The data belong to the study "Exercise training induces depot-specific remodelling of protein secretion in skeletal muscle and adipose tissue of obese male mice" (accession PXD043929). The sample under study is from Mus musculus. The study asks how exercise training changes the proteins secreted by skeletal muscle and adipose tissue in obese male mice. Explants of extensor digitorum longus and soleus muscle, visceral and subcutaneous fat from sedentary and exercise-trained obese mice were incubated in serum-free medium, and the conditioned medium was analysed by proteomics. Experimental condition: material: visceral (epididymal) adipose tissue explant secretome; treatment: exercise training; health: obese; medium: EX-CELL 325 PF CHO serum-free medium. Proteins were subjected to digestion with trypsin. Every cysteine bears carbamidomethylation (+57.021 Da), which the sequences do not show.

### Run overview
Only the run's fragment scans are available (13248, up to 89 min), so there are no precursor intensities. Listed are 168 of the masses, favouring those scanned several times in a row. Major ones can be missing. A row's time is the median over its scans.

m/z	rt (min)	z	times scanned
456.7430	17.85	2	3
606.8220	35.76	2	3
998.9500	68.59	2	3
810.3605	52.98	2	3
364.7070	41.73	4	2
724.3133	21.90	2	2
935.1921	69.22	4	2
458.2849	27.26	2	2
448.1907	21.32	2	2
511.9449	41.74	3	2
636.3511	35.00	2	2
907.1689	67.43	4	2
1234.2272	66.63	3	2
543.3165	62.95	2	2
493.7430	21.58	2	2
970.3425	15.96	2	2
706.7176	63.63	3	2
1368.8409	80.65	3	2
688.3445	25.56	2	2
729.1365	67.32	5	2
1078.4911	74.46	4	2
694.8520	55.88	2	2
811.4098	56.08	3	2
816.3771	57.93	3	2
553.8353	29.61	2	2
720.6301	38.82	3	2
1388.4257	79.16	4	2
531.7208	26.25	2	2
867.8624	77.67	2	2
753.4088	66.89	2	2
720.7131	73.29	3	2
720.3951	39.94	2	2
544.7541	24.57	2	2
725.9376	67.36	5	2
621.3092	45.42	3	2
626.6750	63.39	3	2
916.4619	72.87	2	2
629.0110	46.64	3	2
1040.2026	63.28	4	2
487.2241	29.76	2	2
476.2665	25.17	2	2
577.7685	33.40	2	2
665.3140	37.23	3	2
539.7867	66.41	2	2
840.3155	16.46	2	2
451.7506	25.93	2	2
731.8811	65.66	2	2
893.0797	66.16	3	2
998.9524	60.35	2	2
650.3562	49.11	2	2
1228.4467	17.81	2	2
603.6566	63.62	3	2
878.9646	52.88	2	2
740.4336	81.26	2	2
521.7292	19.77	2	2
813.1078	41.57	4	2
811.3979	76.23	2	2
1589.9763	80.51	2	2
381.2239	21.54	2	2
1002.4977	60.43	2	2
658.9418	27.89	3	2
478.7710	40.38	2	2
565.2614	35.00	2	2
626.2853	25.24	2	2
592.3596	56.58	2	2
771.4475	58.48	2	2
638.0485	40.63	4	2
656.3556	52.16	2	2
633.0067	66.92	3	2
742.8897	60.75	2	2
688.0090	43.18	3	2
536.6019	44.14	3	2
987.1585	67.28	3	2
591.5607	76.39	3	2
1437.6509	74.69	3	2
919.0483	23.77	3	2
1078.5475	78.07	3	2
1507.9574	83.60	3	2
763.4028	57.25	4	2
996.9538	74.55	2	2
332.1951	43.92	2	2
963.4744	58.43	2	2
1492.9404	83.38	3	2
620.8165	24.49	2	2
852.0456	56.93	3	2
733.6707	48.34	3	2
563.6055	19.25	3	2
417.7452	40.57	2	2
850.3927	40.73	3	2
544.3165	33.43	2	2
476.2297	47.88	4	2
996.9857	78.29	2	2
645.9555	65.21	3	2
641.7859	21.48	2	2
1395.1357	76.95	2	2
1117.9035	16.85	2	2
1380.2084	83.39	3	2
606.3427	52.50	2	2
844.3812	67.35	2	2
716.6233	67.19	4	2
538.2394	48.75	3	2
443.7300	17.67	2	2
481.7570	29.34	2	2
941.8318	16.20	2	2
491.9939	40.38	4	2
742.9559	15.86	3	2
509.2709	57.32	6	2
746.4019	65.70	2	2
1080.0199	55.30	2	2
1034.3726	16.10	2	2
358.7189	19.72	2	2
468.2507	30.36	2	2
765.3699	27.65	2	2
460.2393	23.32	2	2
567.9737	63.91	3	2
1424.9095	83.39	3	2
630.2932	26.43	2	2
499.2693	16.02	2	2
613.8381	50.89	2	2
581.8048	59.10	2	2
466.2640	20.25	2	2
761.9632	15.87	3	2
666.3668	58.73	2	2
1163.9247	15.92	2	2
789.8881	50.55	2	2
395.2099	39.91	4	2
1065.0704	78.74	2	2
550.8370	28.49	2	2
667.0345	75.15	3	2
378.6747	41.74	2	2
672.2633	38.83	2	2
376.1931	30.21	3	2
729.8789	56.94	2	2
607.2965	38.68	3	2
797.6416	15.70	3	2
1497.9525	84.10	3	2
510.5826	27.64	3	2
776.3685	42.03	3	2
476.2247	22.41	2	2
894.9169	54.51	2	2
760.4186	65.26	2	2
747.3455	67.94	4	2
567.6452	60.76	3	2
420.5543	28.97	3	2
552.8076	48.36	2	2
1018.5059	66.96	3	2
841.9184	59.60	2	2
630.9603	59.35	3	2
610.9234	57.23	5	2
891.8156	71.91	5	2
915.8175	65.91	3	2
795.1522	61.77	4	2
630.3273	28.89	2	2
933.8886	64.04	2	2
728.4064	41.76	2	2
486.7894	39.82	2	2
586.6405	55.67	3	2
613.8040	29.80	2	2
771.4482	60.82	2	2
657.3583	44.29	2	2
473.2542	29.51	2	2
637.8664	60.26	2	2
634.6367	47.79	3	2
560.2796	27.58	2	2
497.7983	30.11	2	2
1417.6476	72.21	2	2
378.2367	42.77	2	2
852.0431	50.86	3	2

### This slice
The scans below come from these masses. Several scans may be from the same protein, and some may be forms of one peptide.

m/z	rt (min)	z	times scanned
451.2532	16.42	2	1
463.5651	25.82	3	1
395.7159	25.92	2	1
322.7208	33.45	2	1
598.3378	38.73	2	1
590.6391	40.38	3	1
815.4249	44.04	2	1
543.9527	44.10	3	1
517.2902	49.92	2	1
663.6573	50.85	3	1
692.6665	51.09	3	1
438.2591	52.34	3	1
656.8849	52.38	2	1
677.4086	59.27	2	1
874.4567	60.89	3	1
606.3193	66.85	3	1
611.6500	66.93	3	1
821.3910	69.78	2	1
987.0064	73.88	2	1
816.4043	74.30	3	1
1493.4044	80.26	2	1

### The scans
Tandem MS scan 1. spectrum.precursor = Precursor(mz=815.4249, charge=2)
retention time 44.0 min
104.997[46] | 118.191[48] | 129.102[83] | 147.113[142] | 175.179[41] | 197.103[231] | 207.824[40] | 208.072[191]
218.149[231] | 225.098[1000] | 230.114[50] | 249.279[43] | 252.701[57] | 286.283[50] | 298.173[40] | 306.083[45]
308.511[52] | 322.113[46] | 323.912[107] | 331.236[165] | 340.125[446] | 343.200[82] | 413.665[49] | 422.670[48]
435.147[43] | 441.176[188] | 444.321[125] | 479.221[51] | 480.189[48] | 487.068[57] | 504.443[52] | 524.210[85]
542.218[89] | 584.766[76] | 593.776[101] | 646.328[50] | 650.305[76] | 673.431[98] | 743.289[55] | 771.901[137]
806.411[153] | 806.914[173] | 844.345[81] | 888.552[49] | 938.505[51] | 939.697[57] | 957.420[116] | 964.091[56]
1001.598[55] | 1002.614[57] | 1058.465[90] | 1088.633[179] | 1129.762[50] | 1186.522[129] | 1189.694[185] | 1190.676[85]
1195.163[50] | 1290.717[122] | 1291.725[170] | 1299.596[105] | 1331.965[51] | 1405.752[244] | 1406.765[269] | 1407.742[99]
Possible identities: {"SHDTTSNTLTQLLAK": "99%"}
From: Caveolae-associated protein 3 (Cavin3, Q91VJ2)
Assignments: 129.102 = y1-H2O | 147.113 = y1 | 197.103 = a2 | 218.149 = y2 | 225.098 = b2 | 230.114 = TQ internal | 322.113 = b3-H2O | 331.236 = y3 | 340.125 = b3 | 343.200 = LTQ internal | 413.665 = b8-H2O++ | 422.670 = b8++ | 441.176 = b4 | 444.321 = y4 | 479.221 = b9++ | 524.210 = b5-H2O | 542.218 = b5 | 584.766 = b11-H2O++ | 593.776 = b11++ | 650.305 = b12++ | 673.431 = y6 | 743.289 = b7 | 771.901 = y14++ | 806.411 = prec-H2O++ | 806.914 = prec-NH3++ | 844.345 = b8 | 957.420 = b9 | 1001.598 = y9 | 1058.465 = b10 | 1088.633 = y10 | 1186.522 = b11 | 1189.694 = y11 | 1290.717 = y12 | 1291.725 = y12 iso1 | 1299.596 = b12 | 1405.752 = y13 | 1406.765 = y13 iso1

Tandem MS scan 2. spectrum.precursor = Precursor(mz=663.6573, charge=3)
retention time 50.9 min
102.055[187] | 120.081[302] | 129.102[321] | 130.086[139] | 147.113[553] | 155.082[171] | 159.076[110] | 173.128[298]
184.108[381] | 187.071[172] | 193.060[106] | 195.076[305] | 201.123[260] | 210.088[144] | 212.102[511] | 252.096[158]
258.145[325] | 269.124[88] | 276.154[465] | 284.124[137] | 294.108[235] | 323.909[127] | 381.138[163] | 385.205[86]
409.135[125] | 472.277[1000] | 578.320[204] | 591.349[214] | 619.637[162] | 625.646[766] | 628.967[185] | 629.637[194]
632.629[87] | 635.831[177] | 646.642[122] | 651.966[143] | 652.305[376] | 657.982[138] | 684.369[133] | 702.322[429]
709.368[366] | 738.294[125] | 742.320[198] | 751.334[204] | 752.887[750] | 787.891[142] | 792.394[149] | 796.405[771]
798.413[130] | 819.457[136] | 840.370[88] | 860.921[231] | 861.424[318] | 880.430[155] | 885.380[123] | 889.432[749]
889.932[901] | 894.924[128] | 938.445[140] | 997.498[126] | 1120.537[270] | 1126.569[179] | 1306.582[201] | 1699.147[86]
Possible identities: {"NPGESSFDLADRLDPVEK": "99%"}
From: Extracellular superoxide dismutase [Cu-Zn] (Sod3, O09164)
Assignments: 102.055 = immonium E | 120.081 = immonium F | 129.102 = y1-H2O | 130.086 = y1-NH3 | 147.113 = y1 | 155.082 = PG internal | 159.076 = GE-CO internal | 184.108 = a2 | 187.071 = GE internal | 195.076 = b2-NH3 | 212.102 = b2 | 252.096 = b3-NH3 | 258.145 = y2-H2O | 269.124 = b3 | 276.154 = y2 | 284.124 = PGE internal | 381.138 = b4-NH3 | 472.277 = y4 | 578.320 = y10++ | 625.646 = y17+++ | 635.831 = y11++ | 657.982 = prec-NH3+++ | 709.368 = y12++ | 752.887 = y13++ | 787.891 = y14-NH3++ | 796.405 = y14++ | 860.921 = y15++ | 861.424 = y15++ iso1 | 880.430 = y16-H2O++ | 889.432 = y16++ | 889.932 = y16++ iso1

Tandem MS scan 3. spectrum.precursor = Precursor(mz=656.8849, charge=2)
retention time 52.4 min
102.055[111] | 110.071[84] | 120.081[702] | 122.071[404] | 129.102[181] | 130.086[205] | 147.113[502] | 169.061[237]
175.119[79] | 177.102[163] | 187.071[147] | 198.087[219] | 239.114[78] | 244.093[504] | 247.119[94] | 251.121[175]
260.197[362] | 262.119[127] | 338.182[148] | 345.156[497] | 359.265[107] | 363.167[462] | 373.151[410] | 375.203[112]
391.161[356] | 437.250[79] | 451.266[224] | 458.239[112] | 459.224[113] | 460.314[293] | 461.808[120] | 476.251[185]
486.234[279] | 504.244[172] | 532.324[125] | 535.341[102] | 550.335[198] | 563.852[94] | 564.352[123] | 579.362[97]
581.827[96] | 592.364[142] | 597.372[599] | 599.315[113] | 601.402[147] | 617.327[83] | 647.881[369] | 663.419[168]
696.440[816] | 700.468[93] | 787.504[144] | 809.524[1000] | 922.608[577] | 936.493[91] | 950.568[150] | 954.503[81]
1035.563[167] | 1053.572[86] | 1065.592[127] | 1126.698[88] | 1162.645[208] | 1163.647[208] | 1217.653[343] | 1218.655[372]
Possible identities: {"EGGFLLVHTVLK": "99%"}
From: Fatty acid synthase (Fasn, P19096)
Assignments: 102.055 = a1 | 110.071 = immonium H | 120.081 = immonium F | 129.102 = y1-H2O | 130.086 = y1-NH3 | 147.113 = y1 | 169.061 = b2-H2O | 187.071 = b2 | 239.114 = HT internal | 244.093 = b3 | 260.197 = y2 | 262.119 = GGF internal | 338.182 = VHT internal | 359.265 = y3 | 363.167 = a4 | 373.151 = b4-H2O | 375.203 = GGFL internal | 391.161 = b4 | 437.250 = VHTV internal | 451.266 = LVHT internal | 460.314 = y4 | 461.808 = y8++ | 476.251 = a5 | 486.234 = b5-H2O | 504.244 = b5 | 535.341 = y9++ | 563.852 = y10++ | 564.352 = y10++ iso1 | 579.362 = y5-H2O | 592.364 = y11++ | 597.372 = y5 | 599.315 = b6-H2O | 617.327 = b6 | 647.881 = prec-H2O++ | 696.440 = y6 | 809.524 = y7 | 922.608 = y8 | 936.493 = b9-H2O | 954.503 = b9 | 1035.563 = b10-H2O | 1053.572 = b10 | 1126.698 = y10

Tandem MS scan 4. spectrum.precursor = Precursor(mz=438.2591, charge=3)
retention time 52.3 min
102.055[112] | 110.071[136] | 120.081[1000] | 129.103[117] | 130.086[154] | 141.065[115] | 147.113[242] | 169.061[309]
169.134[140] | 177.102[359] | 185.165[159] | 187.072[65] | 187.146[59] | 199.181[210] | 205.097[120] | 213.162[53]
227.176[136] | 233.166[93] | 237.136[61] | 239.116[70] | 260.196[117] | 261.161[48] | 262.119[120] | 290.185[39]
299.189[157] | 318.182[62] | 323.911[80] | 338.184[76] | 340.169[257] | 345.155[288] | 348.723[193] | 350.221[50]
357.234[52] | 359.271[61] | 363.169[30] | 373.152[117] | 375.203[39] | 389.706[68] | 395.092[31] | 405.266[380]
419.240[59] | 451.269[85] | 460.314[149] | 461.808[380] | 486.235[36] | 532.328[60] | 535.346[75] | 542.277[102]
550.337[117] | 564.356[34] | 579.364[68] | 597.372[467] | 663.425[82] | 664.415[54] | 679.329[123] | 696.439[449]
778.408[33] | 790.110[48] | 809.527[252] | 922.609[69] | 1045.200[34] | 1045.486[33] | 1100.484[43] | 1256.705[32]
The same neutral mass as scan 3, in a different charge state and at about the same time. Recurring here: scan 3's y3, y4, y5, y6, y7, y8, y8++ and y9++.
Possible identities: {"EGGFLLVHTVLK": "99%"}
From: Fatty acid synthase (Fasn, P19096)
Assignments: 102.055 = a1 | 110.071 = immonium H | 120.081 = immonium F | 129.103 = y1-H2O | 130.086 = y1-NH3 | 147.113 = y1 | 169.061 = b2-H2O | 177.102 = GF-CO internal | 187.072 = b2 | 199.181 = LL-CO internal | 205.097 = GF internal | 227.176 = LL internal | 233.166 = FL-CO internal | 237.136 = VH internal | 239.116 = HT internal | 260.196 = y2 | 261.161 = FL internal | 262.119 = GGF internal | 290.185 = y5-H2O++ | 299.189 = y5++ | 318.182 = GFL internal | 338.184 = VHT internal | 348.723 = y6++ | 350.221 = LVH internal | 359.271 = y3 | 373.152 = b4-H2O | 375.203 = GGFL internal | 405.266 = y7++ | 451.269 = LVHT internal | 460.314 = y4 | 461.808 = y8++ | 486.235 = b5-H2O | 535.346 = y9++ | 579.364 = y5-H2O | 597.372 = y5 | 696.439 = y6 | 809.527 = y7 | 922.609 = y8

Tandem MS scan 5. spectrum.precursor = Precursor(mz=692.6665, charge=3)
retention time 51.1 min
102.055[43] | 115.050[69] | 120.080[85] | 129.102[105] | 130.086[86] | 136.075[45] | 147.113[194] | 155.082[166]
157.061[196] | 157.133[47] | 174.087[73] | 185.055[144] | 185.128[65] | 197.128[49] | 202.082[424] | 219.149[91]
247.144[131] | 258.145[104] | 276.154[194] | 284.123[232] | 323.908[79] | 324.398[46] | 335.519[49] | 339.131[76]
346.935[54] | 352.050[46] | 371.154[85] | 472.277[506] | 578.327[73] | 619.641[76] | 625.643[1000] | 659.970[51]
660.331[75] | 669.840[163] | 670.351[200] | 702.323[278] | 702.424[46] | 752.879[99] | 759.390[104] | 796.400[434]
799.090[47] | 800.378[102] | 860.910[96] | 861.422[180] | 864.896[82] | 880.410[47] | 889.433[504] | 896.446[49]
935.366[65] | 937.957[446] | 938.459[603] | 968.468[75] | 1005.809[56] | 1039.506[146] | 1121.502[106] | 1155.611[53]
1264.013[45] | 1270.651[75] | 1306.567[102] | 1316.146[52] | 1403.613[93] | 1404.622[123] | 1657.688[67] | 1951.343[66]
Compared with scan 2, the neutral mass is about 87.03 Da heavier. Recurring here: that scan's y2, y4, y10++, y13++, y14++, y15++, y16++ and y17+++.
Possible identities: {"SNPGESSFDLADRLDPVEK": "99%"}
From: Extracellular superoxide dismutase [Cu-Zn] (Sod3, O09164)
Assignments: 102.055 = immonium E | 120.080 = immonium F | 129.102 = y1-H2O | 130.086 = y1-NH3 | 147.113 = y1 | 174.087 = a2 | 185.055 = b2-NH3 | 202.082 = b2 | 258.145 = y2-H2O | 276.154 = y2 | 284.123 = PGE internal | 339.131 = b4-NH3 | 371.154 = PGES internal | 472.277 = y4 | 578.327 = y10++ | 625.643 = y17+++ | 752.879 = y13++ | 796.400 = y14++ | 860.910 = y15++ | 889.433 = y16++ | 937.957 = y17++ | 938.459 = y17++ iso1 | 1270.651 = y11

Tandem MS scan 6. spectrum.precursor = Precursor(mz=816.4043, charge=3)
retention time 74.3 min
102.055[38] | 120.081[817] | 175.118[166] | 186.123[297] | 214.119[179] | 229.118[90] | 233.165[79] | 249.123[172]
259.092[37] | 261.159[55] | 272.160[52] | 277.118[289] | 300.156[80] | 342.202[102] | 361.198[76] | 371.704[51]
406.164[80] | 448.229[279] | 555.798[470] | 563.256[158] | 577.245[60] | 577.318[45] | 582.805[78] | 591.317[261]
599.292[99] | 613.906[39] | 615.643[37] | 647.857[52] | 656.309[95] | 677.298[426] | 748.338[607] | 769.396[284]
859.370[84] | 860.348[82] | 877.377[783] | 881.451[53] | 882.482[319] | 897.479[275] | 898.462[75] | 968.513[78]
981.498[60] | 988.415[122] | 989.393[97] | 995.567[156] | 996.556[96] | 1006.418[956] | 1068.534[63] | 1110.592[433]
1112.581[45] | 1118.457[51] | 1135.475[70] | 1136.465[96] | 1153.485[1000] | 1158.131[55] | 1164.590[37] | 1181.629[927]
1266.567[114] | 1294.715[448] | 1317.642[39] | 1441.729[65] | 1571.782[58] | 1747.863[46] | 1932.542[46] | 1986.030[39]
Possible identities: {"NVTFHGILLDALFEEANDSWR": "99%"}
From: Fatty acid synthase (Fasn, P19096)
Assignments: 102.055 = immonium E | 120.081 = immonium F | 175.118 = y1 | 186.123 = a2 | 214.119 = b2 | 229.118 = LD internal | 233.165 = LF-CO internal | 249.123 = TF internal | 259.092 = EE internal | 261.159 = LF internal | 277.118 = FE internal | 300.156 = LDA internal | 342.202 = LLD internal | 361.198 = y2 | 448.229 = y3 | 555.798 = b10++ | 563.256 = y4 | 577.245 = y9++ | 582.805 = b11-NH3++ | 591.317 = b11++ | 599.292 = b5 | 647.857 = b12++ | 656.309 = b6 | 677.298 = y5 | 748.338 = y6 | 769.396 = b7 | 859.370 = y7-H2O | 860.348 = y7-NH3 | 877.377 = y7 | 882.482 = b8 | 988.415 = y8-H2O | 989.393 = y8-NH3 | 995.567 = b9 | 1006.418 = y8 | 1110.592 = b10 | 1135.475 = y9-H2O | 1136.465 = y9-NH3 | 1153.485 = y9 | 1164.590 = b11-NH3 | 1181.629 = b11 | 1266.567 = y10 | 1294.715 = b12

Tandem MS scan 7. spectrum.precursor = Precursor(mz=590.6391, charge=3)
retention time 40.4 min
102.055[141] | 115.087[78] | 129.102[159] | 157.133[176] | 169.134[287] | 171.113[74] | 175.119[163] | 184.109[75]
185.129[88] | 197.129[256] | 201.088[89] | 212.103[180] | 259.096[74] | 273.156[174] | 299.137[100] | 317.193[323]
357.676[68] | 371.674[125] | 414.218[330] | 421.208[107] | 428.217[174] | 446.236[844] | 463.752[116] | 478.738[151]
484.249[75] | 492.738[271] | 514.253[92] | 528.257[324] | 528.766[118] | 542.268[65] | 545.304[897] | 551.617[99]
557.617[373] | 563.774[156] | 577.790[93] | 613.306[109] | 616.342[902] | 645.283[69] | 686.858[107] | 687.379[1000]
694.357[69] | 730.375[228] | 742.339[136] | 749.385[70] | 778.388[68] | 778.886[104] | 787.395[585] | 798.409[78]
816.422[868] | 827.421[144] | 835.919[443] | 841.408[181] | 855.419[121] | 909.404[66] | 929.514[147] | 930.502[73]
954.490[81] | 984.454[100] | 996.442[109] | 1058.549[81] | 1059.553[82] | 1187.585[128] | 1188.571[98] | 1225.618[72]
Possible identities: {"VPNSGKEEIEAAVEAAR": "99%"}
From: 2-aminomuconic semialdehyde dehydrogenase (Aldh8a1, Q8BH00)
Assignments: 102.055 = immonium E | 169.134 = a2 | 171.113 = AV internal | 175.119 = y1 | 184.109 = PN-CO internal | 197.129 = b2 | 201.088 = EA internal | 212.103 = PN internal | 273.156 = y5++ | 299.137 = PNS internal | 317.193 = y3 | 421.208 = b8++ | 446.236 = y4 | 484.249 = PNSGK internal | 542.268 = b10++ | 545.304 = y5 | 557.617 = y16+++ | 577.790 = b11++ | 613.306 = b12++ | 616.342 = y6 | 686.858 = y13++ | 687.379 = y7 | 694.357 = b7-H2O | 730.375 = y14++ | 778.388 = y15-H2O++ | 778.886 = y15-NH3++ | 787.395 = y15++ | 816.422 = y8 | 835.919 = y16++ | 841.408 = b8 | 929.514 = y9 | 954.490 = b9 | 1058.549 = y10 | 1059.553 = y10 iso1 | 1187.585 = y11 | 1225.618 = b12

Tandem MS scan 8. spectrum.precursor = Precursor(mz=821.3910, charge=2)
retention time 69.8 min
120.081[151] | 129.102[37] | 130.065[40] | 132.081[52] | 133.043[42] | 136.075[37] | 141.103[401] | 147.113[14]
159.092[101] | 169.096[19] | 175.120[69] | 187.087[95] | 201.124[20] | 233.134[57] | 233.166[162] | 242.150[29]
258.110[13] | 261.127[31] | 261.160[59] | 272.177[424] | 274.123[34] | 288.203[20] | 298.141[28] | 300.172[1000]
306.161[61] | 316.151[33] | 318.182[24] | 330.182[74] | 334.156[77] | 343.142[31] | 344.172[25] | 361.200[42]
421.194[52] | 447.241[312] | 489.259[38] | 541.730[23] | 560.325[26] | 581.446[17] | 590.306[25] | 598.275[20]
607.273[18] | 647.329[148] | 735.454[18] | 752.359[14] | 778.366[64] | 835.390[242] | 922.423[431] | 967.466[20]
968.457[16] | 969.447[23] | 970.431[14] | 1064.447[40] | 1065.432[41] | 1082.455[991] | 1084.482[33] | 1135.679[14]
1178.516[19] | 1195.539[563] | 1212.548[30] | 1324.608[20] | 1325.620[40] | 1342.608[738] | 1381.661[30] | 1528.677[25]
Possible identities: {"LWFICSGMGTQWR": "90%"}
From: Fatty acid synthase (Fasn, P19096)
Assignments: 120.081 = immonium F | 133.043 = immonium C(cam) | 159.092 = immonium W | 175.120 = y1 | 233.166 = FI-CO internal | 261.160 = FI internal | 272.177 = a2 | 274.123 = IC internal | 300.172 = b2 | 306.161 = WF-CO internal | 334.156 = WF internal | 344.172 = y2-NH3 | 361.200 = y2 | 421.194 = FIC internal | 447.241 = b3 | 489.259 = y3 | 541.730 = y9++ | 560.325 = b4 | 590.306 = y4 | 598.275 = y10++ | 607.273 = WFIC internal | 647.329 = y5 | 778.366 = y6 | 835.390 = y7 | 922.423 = y8 | 1064.447 = y9-H2O | 1065.432 = y9-NH3 | 1082.455 = y9 | 1178.516 = y10-NH3 | 1195.539 = y10 | 1324.608 = y11-H2O | 1342.608 = y11 | 1528.677 = y12

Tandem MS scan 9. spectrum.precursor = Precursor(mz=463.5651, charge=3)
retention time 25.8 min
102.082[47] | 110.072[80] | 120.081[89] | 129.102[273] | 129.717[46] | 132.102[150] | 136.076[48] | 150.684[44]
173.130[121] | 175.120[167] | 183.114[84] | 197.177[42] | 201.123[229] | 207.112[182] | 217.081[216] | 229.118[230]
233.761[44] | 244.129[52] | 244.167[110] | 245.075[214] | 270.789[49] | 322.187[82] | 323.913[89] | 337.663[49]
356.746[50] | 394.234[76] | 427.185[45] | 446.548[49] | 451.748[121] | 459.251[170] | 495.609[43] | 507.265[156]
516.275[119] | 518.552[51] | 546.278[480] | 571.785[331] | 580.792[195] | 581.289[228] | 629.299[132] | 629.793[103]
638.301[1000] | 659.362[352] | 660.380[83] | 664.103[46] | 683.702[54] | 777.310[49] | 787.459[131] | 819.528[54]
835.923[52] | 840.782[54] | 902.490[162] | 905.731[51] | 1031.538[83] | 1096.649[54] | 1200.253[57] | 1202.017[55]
Possible identities: {"LDEEDKLSHFR": "99%"}
From: Kynureninase (Kynu, Q9CXF0)
Assignments: 110.072 = immonium H | 120.081 = immonium F | 175.120 = y1 | 201.123 = a2 | 217.081 = DE-CO internal | 229.118 = b2 | 244.129 = DK internal | 245.075 = DE internal | 322.187 = y2 | 394.234 = y6++ | 451.748 = y7++ | 459.251 = y3 | 507.265 = y8-H2O++ | 516.275 = y8++ | 546.278 = y4 | 571.785 = y9-H2O++ | 580.792 = y9++ | 581.289 = y9++ iso1 | 629.299 = y10-H2O++ | 629.793 = y10-NH3++ | 638.301 = y10++ | 659.362 = y5 | 787.459 = y6 | 902.490 = y7 | 1031.538 = y8

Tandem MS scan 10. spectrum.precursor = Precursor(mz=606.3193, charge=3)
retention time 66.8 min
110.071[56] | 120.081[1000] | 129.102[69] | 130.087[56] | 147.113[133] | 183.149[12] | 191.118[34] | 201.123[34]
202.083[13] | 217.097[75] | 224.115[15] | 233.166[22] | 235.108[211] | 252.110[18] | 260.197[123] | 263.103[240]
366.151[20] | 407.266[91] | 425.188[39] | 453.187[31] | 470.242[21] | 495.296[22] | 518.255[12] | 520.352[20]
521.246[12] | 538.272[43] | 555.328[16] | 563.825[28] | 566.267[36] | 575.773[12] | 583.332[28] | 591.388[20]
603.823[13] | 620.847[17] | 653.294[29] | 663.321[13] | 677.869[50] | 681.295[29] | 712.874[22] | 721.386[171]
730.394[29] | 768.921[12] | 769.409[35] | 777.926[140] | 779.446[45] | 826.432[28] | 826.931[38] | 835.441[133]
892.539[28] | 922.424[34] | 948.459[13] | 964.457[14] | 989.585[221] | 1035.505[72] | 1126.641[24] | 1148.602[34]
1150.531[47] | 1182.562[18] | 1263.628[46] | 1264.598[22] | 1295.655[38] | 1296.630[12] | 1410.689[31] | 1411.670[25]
Possible identities: {"FDLSNNHPLGMAIFLK": "99%"}
From: Fatty acid synthase (Fasn, P19096)
Assignments: 110.071 = immonium H | 120.081 = immonium F | 129.102 = y1-H2O | 130.087 = y1-NH3 | 147.113 = y1 | 201.123 = LS internal | 202.083 = SN internal | 224.115 = NH-CO internal | 235.108 = a2 | 252.110 = NH internal | 260.197 = y2 | 263.103 = b2 | 366.151 = NNH internal | 407.266 = y3 | 453.187 = SNNH internal | 470.242 = PLGMA internal | 495.296 = y9++ | 520.352 = y4 | 563.825 = y10++ | 591.388 = y5 | 620.847 = y11++ | 677.869 = y12++ | 712.874 = y13-NH3++ | 721.386 = y13++ | 768.921 = y14-H2O++ | 769.409 = y14-NH3++ | 777.926 = y14++ | 779.446 = y7 | 826.432 = y15-H2O++ | 826.931 = y15-H2O++ iso1 | 835.441 = y15++ | 892.539 = y8 | 989.585 = y9 | 1126.641 = y10 | 1410.689 = b13

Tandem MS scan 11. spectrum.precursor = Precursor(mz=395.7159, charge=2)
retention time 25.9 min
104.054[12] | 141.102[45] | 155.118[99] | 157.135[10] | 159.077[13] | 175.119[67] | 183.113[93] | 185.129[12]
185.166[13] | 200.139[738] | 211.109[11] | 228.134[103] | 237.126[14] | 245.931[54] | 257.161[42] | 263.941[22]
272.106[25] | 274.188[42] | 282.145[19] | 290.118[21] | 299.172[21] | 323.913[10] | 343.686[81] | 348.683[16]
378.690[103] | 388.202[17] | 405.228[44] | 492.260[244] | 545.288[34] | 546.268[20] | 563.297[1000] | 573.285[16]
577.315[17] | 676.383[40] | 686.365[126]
Possible identities: {"NIASMVR": "99%"}
From: Glycine N-methyltransferase (Gnmt, Q9QXF8)
Assignments: 104.054 = immonium M | 157.135 = IA-CO internal | 159.077 = AS internal | 175.119 = y1 | 185.129 = IA internal | 200.139 = a2 | 211.109 = b2-NH3 | 228.134 = b2 | 257.161 = y2-NH3 | 272.106 = ASM-H2O internal | 274.188 = y2 | 282.145 = b3-NH3 | 290.118 = ASM internal | 299.172 = b3 | 388.202 = y3-NH3 | 405.228 = y3 | 492.260 = y4 | 545.288 = y5-H2O | 546.268 = y5-NH3 | 563.297 = y5 | 676.383 = y6

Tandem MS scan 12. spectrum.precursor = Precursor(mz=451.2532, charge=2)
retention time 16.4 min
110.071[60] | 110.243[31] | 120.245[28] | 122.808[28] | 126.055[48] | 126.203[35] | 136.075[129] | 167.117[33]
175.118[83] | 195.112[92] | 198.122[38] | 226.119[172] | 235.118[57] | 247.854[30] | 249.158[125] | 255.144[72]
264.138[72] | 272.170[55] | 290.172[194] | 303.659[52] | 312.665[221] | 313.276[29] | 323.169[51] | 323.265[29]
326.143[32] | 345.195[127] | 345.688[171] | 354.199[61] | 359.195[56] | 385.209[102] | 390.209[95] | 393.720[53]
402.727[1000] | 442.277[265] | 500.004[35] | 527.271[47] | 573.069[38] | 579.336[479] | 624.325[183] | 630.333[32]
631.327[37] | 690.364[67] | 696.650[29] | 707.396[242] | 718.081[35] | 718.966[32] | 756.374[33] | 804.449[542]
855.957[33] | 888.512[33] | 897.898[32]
Possible identities: {"PPQHGLPR": "99%"}
From: Fatty acid synthase (Fasn, P19096)
Assignments: 110.071 = immonium H | 167.117 = a2 | 175.118 = y1 | 195.112 = b2 | 198.122 = PQ-CO internal | 226.119 = PQ internal | 255.144 = y2-NH3 | 272.170 = y2 | 290.172 = y5++ | 323.169 = b3 | 345.688 = y6-NH3++ | 354.199 = y6++ | 402.727 = y7++ | 442.277 = y4 | 579.336 = y5 | 630.333 = b6 | 690.364 = y6-NH3 | 707.396 = y6 | 804.449 = y7

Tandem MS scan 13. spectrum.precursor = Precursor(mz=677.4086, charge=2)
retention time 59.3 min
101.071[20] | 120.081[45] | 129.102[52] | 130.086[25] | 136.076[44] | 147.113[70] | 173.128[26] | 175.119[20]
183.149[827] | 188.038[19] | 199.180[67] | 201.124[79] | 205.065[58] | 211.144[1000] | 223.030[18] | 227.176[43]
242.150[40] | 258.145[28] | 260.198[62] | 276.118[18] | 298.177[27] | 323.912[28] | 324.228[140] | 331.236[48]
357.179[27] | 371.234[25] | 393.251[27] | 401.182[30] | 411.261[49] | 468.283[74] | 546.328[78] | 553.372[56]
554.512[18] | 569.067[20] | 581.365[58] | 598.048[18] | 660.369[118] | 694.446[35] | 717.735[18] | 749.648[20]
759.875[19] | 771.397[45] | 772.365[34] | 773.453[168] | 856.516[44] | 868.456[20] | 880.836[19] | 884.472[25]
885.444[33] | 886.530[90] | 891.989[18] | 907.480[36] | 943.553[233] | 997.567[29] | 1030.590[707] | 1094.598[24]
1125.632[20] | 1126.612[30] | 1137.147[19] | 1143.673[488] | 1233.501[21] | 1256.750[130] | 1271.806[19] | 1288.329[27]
Possible identities: {"PLISGLLNSQALK": "99%"}
From: Fatty acid synthase (Fasn, P19096)
Assignments: 101.071 = immonium Q | 129.102 = y1-H2O | 130.086 = y1-NH3 | 147.113 = y1 | 173.128 = IS-CO internal | 183.149 = a2 | 199.180 = LI-CO internal | 201.124 = IS internal | 211.144 = b2 | 227.176 = LI internal | 258.145 = ISG internal | 260.198 = y2 | 324.228 = b3 | 331.236 = y3 | 393.251 = b4-H2O | 411.261 = b4 | 468.283 = b5 | 546.328 = y5 | 553.372 = a6 | 581.365 = b6 | 660.369 = y6 | 694.446 = b7 | 773.453 = y7 | 886.530 = y8 | 943.553 = y9 | 1030.590 = y10 | 1143.673 = y11 | 1256.750 = y12

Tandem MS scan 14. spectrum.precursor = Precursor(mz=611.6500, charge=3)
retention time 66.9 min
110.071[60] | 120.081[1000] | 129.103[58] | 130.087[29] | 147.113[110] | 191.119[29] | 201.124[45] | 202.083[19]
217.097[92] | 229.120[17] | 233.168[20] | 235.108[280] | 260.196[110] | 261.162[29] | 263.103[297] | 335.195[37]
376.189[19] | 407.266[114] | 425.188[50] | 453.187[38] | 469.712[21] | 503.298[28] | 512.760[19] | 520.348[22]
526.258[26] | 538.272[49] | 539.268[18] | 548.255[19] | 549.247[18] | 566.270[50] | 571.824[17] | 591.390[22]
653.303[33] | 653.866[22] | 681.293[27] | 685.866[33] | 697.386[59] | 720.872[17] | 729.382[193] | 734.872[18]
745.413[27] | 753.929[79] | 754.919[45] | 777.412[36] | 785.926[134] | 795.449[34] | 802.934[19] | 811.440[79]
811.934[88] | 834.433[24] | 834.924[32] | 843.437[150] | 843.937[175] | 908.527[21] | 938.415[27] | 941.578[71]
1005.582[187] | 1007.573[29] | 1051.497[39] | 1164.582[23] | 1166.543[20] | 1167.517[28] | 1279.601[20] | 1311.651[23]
Against scan 10, this peptide measures about 15.99 Da heavier. The peaks in common include that scan's b2, y1, y2, y3, y4 and y5. Moved by the same mass, divided by the ion's charge: that scan's y7 to 795.449, y8 to 908.527, y9 to 1005.582, y9++ to 503.298, y10++ to 571.824.
Possible identities: {"FDLSNNHPLGM(ox)AIFLK": "99%"}
From: Fatty acid synthase (Fasn, P19096)
Assignments: 110.071 = immonium H | 120.081 = immonium F | 129.103 = y1-H2O | 130.087 = y1-NH3 | 147.113 = y1 | 201.124 = LS internal | 202.083 = SN internal | 229.120 = DL internal | 235.108 = a2 | 260.196 = y2 | 261.162 = IF internal | 263.103 = b2 | 376.189 = b3 | 407.266 = y3 | 453.187 = SNNH internal | 503.298 = y9++ | 520.348 = y4 | 571.824 = y10++ | 591.390 = y5 | 653.866 = y12-CH4SO++ | 685.866 = y12++ | 697.386 = y13-CH4SO++ | 720.872 = y13-NH3++ | 729.382 = y13++ | 753.929 = y14-CH4SO++ | 777.412 = y14-NH3++ | 785.926 = y14++ | 795.449 = y7 | 811.440 = y15-CH4SO++ | 834.433 = y15-H2O++ | 834.924 = b15-H2O++ | 843.437 = y15++ | 843.937 = y15++ iso1 | 908.527 = y8 | 941.578 = y9-CH4SO | 1005.582 = y9

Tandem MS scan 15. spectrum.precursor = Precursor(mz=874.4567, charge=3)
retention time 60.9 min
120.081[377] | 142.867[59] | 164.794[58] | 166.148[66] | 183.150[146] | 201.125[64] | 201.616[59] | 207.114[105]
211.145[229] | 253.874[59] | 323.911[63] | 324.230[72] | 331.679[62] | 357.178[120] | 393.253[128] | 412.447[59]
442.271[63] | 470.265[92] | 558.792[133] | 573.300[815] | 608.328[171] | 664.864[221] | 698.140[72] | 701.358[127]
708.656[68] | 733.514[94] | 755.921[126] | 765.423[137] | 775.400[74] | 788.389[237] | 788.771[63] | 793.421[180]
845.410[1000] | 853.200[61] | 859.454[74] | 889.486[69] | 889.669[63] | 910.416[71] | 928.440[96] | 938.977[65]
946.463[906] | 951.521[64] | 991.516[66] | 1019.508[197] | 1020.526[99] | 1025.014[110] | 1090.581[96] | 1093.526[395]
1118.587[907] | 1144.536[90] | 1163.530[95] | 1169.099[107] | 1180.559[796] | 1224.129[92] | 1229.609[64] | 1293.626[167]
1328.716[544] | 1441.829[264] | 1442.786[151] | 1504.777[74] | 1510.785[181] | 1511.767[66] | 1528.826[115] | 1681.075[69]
Possible identities: {"VGEALVSHPEVPLISFTGSQPTAER": "99%"}
From: 2-aminomuconic semialdehyde dehydrogenase (Aldh8a1, Q8BH00)
Assignments: 120.081 = immonium F | 183.150 = PL-CO internal | 201.125 = IS internal | 211.145 = PL internal | 324.230 = PLI internal | 357.178 = b4 | 470.265 = b5 | 573.300 = y5 | 608.328 = b12++ | 664.864 = b13++ | 701.358 = y6 | 755.921 = b15-H2O++ | 765.423 = a8 | 775.400 = b8-H2O | 788.389 = y7 | 793.421 = b8 | 845.410 = y8 | 928.440 = y9-H2O | 946.463 = y9 | 991.516 = a10 | 1019.508 = b10 | 1093.526 = y10 | 1118.587 = b11 | 1163.530 = y11-NH3 | 1180.559 = y11 | 1224.129 = b24++ | 1328.716 = b13 | 1528.826 = b15

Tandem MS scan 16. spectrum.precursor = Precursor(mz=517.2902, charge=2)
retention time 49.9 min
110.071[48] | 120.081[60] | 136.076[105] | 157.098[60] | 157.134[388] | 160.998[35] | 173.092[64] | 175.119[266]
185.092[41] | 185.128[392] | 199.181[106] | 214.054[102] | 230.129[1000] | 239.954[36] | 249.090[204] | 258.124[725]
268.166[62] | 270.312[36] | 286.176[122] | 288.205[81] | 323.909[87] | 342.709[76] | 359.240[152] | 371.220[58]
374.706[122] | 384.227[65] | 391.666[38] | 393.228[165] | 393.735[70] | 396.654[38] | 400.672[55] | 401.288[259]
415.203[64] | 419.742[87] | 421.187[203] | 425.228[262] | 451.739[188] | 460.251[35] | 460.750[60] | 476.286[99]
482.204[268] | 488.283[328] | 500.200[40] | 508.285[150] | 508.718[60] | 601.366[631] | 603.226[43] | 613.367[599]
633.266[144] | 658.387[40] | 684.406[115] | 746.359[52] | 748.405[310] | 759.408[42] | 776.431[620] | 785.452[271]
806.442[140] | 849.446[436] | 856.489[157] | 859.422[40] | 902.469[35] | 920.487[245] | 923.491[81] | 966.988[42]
Possible identities: {"LATM(ox)LEALR": "99%"}
From: Caveolae-associated protein 3 (Cavin3, Q91VJ2)
Assignments: 157.134 = a2 | 175.119 = y1 | 185.128 = b2 | 268.166 = b3-H2O | 286.176 = b3 | 288.205 = y2 | 342.709 = y6-CH4SO++ | 359.240 = y3 | 374.706 = y6++ | 393.228 = y7-CH4SO++ | 415.203 = b4-H2O | 425.228 = y7++ | 451.739 = y8-H2O++ | 460.750 = y8++ | 488.283 = y4 | 508.285 = prec-H2O++ | 601.366 = y5 | 684.406 = y6-CH4SO | 748.405 = y6 | 785.452 = y7-CH4SO | 849.446 = y7 | 856.489 = y8-CH4SO | 902.469 = y8-H2O | 920.487 = y8

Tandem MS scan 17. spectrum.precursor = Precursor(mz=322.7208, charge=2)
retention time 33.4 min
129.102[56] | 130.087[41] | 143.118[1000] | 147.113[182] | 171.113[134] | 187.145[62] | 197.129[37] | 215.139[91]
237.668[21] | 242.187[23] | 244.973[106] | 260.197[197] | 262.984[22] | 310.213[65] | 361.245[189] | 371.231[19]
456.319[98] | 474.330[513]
Possible identities: unassigned

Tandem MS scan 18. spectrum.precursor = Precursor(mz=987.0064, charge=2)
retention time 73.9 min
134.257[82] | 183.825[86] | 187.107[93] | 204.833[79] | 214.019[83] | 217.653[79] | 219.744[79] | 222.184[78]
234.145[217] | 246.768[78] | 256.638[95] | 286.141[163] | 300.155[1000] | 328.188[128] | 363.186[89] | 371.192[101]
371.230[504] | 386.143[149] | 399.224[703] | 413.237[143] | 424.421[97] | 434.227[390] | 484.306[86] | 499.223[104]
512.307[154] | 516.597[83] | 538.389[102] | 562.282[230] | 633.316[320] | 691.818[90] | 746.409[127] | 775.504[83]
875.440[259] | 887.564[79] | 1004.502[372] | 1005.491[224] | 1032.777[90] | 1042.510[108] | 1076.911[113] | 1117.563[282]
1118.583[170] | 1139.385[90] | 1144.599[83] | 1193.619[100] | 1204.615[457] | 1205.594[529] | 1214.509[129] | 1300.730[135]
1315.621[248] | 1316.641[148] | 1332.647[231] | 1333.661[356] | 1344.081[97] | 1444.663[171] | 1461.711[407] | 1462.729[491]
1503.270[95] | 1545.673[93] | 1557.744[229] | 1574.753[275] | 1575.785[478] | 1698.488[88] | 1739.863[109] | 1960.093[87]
Possible identities: {"LADVLEQSLEELAQAESK": "99%"}
From: 2-aminomuconic semialdehyde dehydrogenase (Aldh8a1, Q8BH00)
Assignments: 234.145 = y2 | 286.141 = ADV internal | 300.155 = b3 | 328.188 = DVL internal | 363.186 = y3 | 371.192 = LEQ internal | 371.230 = a4 | 399.224 = b4 | 434.227 = y4 | 512.307 = b5 | 562.282 = y5 | 633.316 = y6 | 746.409 = y7 | 875.440 = y8 | 1004.502 = y9 | 1117.563 = y10 | 1204.615 = y11 | 1315.621 = y12-NH3 | 1332.647 = y12 | 1333.661 = y12 iso1 | 1444.663 = y13-NH3 | 1461.711 = y13 | 1557.744 = y14-NH3 | 1739.863 = b16

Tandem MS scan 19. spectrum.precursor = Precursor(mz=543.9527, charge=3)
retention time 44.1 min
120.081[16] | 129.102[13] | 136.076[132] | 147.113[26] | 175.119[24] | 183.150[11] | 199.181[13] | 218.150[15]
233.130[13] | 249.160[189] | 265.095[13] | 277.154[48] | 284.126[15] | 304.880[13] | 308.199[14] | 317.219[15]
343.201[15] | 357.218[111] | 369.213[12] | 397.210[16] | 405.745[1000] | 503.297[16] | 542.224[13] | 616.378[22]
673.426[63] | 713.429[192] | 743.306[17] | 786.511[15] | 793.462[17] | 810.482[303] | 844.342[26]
The same neutral mass as scan 1, in a different charge state and at about the same time. Recurring here: scan 1's b5, b7, b8, y1, y2 and y6.
Possible identities: {"SHDTTSNTLTQLLAK": "90%"}
From: Caveolae-associated protein 3 (Cavin3, Q91VJ2)
Assignments: 129.102 = y1-H2O | 147.113 = y1 | 218.150 = y2 | 542.224 = b5 | 673.426 = y6 | 743.306 = b7 | 786.511 = y7 | 844.342 = b8

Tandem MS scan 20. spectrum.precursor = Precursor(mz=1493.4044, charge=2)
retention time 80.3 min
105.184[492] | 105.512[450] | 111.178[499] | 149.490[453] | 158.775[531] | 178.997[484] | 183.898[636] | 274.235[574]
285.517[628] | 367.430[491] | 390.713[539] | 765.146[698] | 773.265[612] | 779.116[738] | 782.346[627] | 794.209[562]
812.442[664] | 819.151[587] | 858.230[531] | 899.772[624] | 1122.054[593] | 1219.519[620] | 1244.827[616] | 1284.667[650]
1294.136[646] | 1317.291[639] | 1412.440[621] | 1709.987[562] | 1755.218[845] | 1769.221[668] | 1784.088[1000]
Possible identities: no peptide assigned

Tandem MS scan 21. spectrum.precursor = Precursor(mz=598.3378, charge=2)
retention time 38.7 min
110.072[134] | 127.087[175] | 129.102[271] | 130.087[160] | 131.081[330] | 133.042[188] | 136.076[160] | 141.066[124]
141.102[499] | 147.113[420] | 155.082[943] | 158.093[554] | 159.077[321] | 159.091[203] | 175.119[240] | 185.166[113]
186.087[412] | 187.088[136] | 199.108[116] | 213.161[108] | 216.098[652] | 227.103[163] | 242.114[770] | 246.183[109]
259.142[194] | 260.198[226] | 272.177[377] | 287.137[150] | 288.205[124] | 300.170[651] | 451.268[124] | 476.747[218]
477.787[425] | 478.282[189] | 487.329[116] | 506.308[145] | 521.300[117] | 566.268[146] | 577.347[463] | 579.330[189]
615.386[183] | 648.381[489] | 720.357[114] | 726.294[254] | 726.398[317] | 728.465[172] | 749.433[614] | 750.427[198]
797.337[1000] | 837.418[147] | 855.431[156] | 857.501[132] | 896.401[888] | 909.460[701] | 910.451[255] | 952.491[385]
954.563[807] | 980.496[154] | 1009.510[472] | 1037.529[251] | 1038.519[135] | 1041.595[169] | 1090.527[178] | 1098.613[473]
Possible identities: {"PGSPELQQVLK": "99%"}
From: Fatty acid synthase (Fasn, P19096)
Assignments: 127.087 = a2 | 129.102 = y1-H2O | 130.087 = y1-NH3 | 147.113 = y1 | 155.082 = b2 | 242.114 = b3 | 260.198 = y2 | 477.787 = y8++ | 487.329 = y4 | 521.300 = y9++ | 615.386 = y5 | 728.465 = y6 | 837.418 = b8 | 857.501 = y7 | 954.563 = y8 | 1041.595 = y9 | 1098.613 = y10

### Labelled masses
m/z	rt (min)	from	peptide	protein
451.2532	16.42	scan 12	PPQHGLPR	Fasn
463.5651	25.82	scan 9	LDEEDKLSHFR	Kynu
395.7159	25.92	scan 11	NIASMVR	Gnmt
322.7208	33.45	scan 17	not assigned	-
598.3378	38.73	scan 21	PGSPELQQVLK	Fasn
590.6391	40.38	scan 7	VPNSGKEEIEAAVEAAR	Aldh8a1
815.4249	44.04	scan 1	SHDTTSNTLTQLLAK	Cavin3
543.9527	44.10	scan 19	SHDTTSNTLTQLLAK	Cavin3
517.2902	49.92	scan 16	LATM(ox)LEALR	Cavin3
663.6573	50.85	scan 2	NPGESSFDLADRLDPVEK	Sod3
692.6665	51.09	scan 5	SNPGESSFDLADRLDPVEK	Sod3
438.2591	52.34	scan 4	EGGFLLVHTVLK	Fasn
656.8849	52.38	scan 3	EGGFLLVHTVLK	Fasn
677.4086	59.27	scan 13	PLISGLLNSQALK	Fasn
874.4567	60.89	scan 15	VGEALVSHPEVPLISFTGSQPTAER	Aldh8a1
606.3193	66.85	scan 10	FDLSNNHPLGMAIFLK	Fasn
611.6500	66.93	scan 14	FDLSNNHPLGM(ox)AIFLK	Fasn
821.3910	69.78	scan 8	LWFICSGMGTQWR	Fasn
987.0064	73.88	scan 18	LADVLEQSLEELAQAESK	Aldh8a1
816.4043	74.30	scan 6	NVTFHGILLDALFEEANDSWR	Fasn
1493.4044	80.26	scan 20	not assigned	-

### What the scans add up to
- Scans 1, 16 and 19: 2 peptides of Caveolae-associated protein 3 (Cavin3, Q91VJ2). These scans cover residues 32-40 and 70-84 of its 260 residues.
- Scans 2 and 5: 2 peptides of Extracellular superoxide dismutase [Cu-Zn] (Sod3, O09164). These scans cover residues 20-38 of its 251 residues.
- Scans 3, 4, 6, 8, 10, 12, 13, 14 and 21: 7 peptides of Fatty acid synthase (Fasn, P19096). These scans cover residues 492-504, 1168-1175, 1208-1220, 1333-1344, 1481-1491 and 1765-1801 of its 2504 residues.
- Scans 7, 15 and 18: 3 peptides of 2-aminomuconic semialdehyde dehydrogenase (Aldh8a1, Q8BH00). These scans cover residues 39-55, 76-93 and 214-238 of its 487 residues.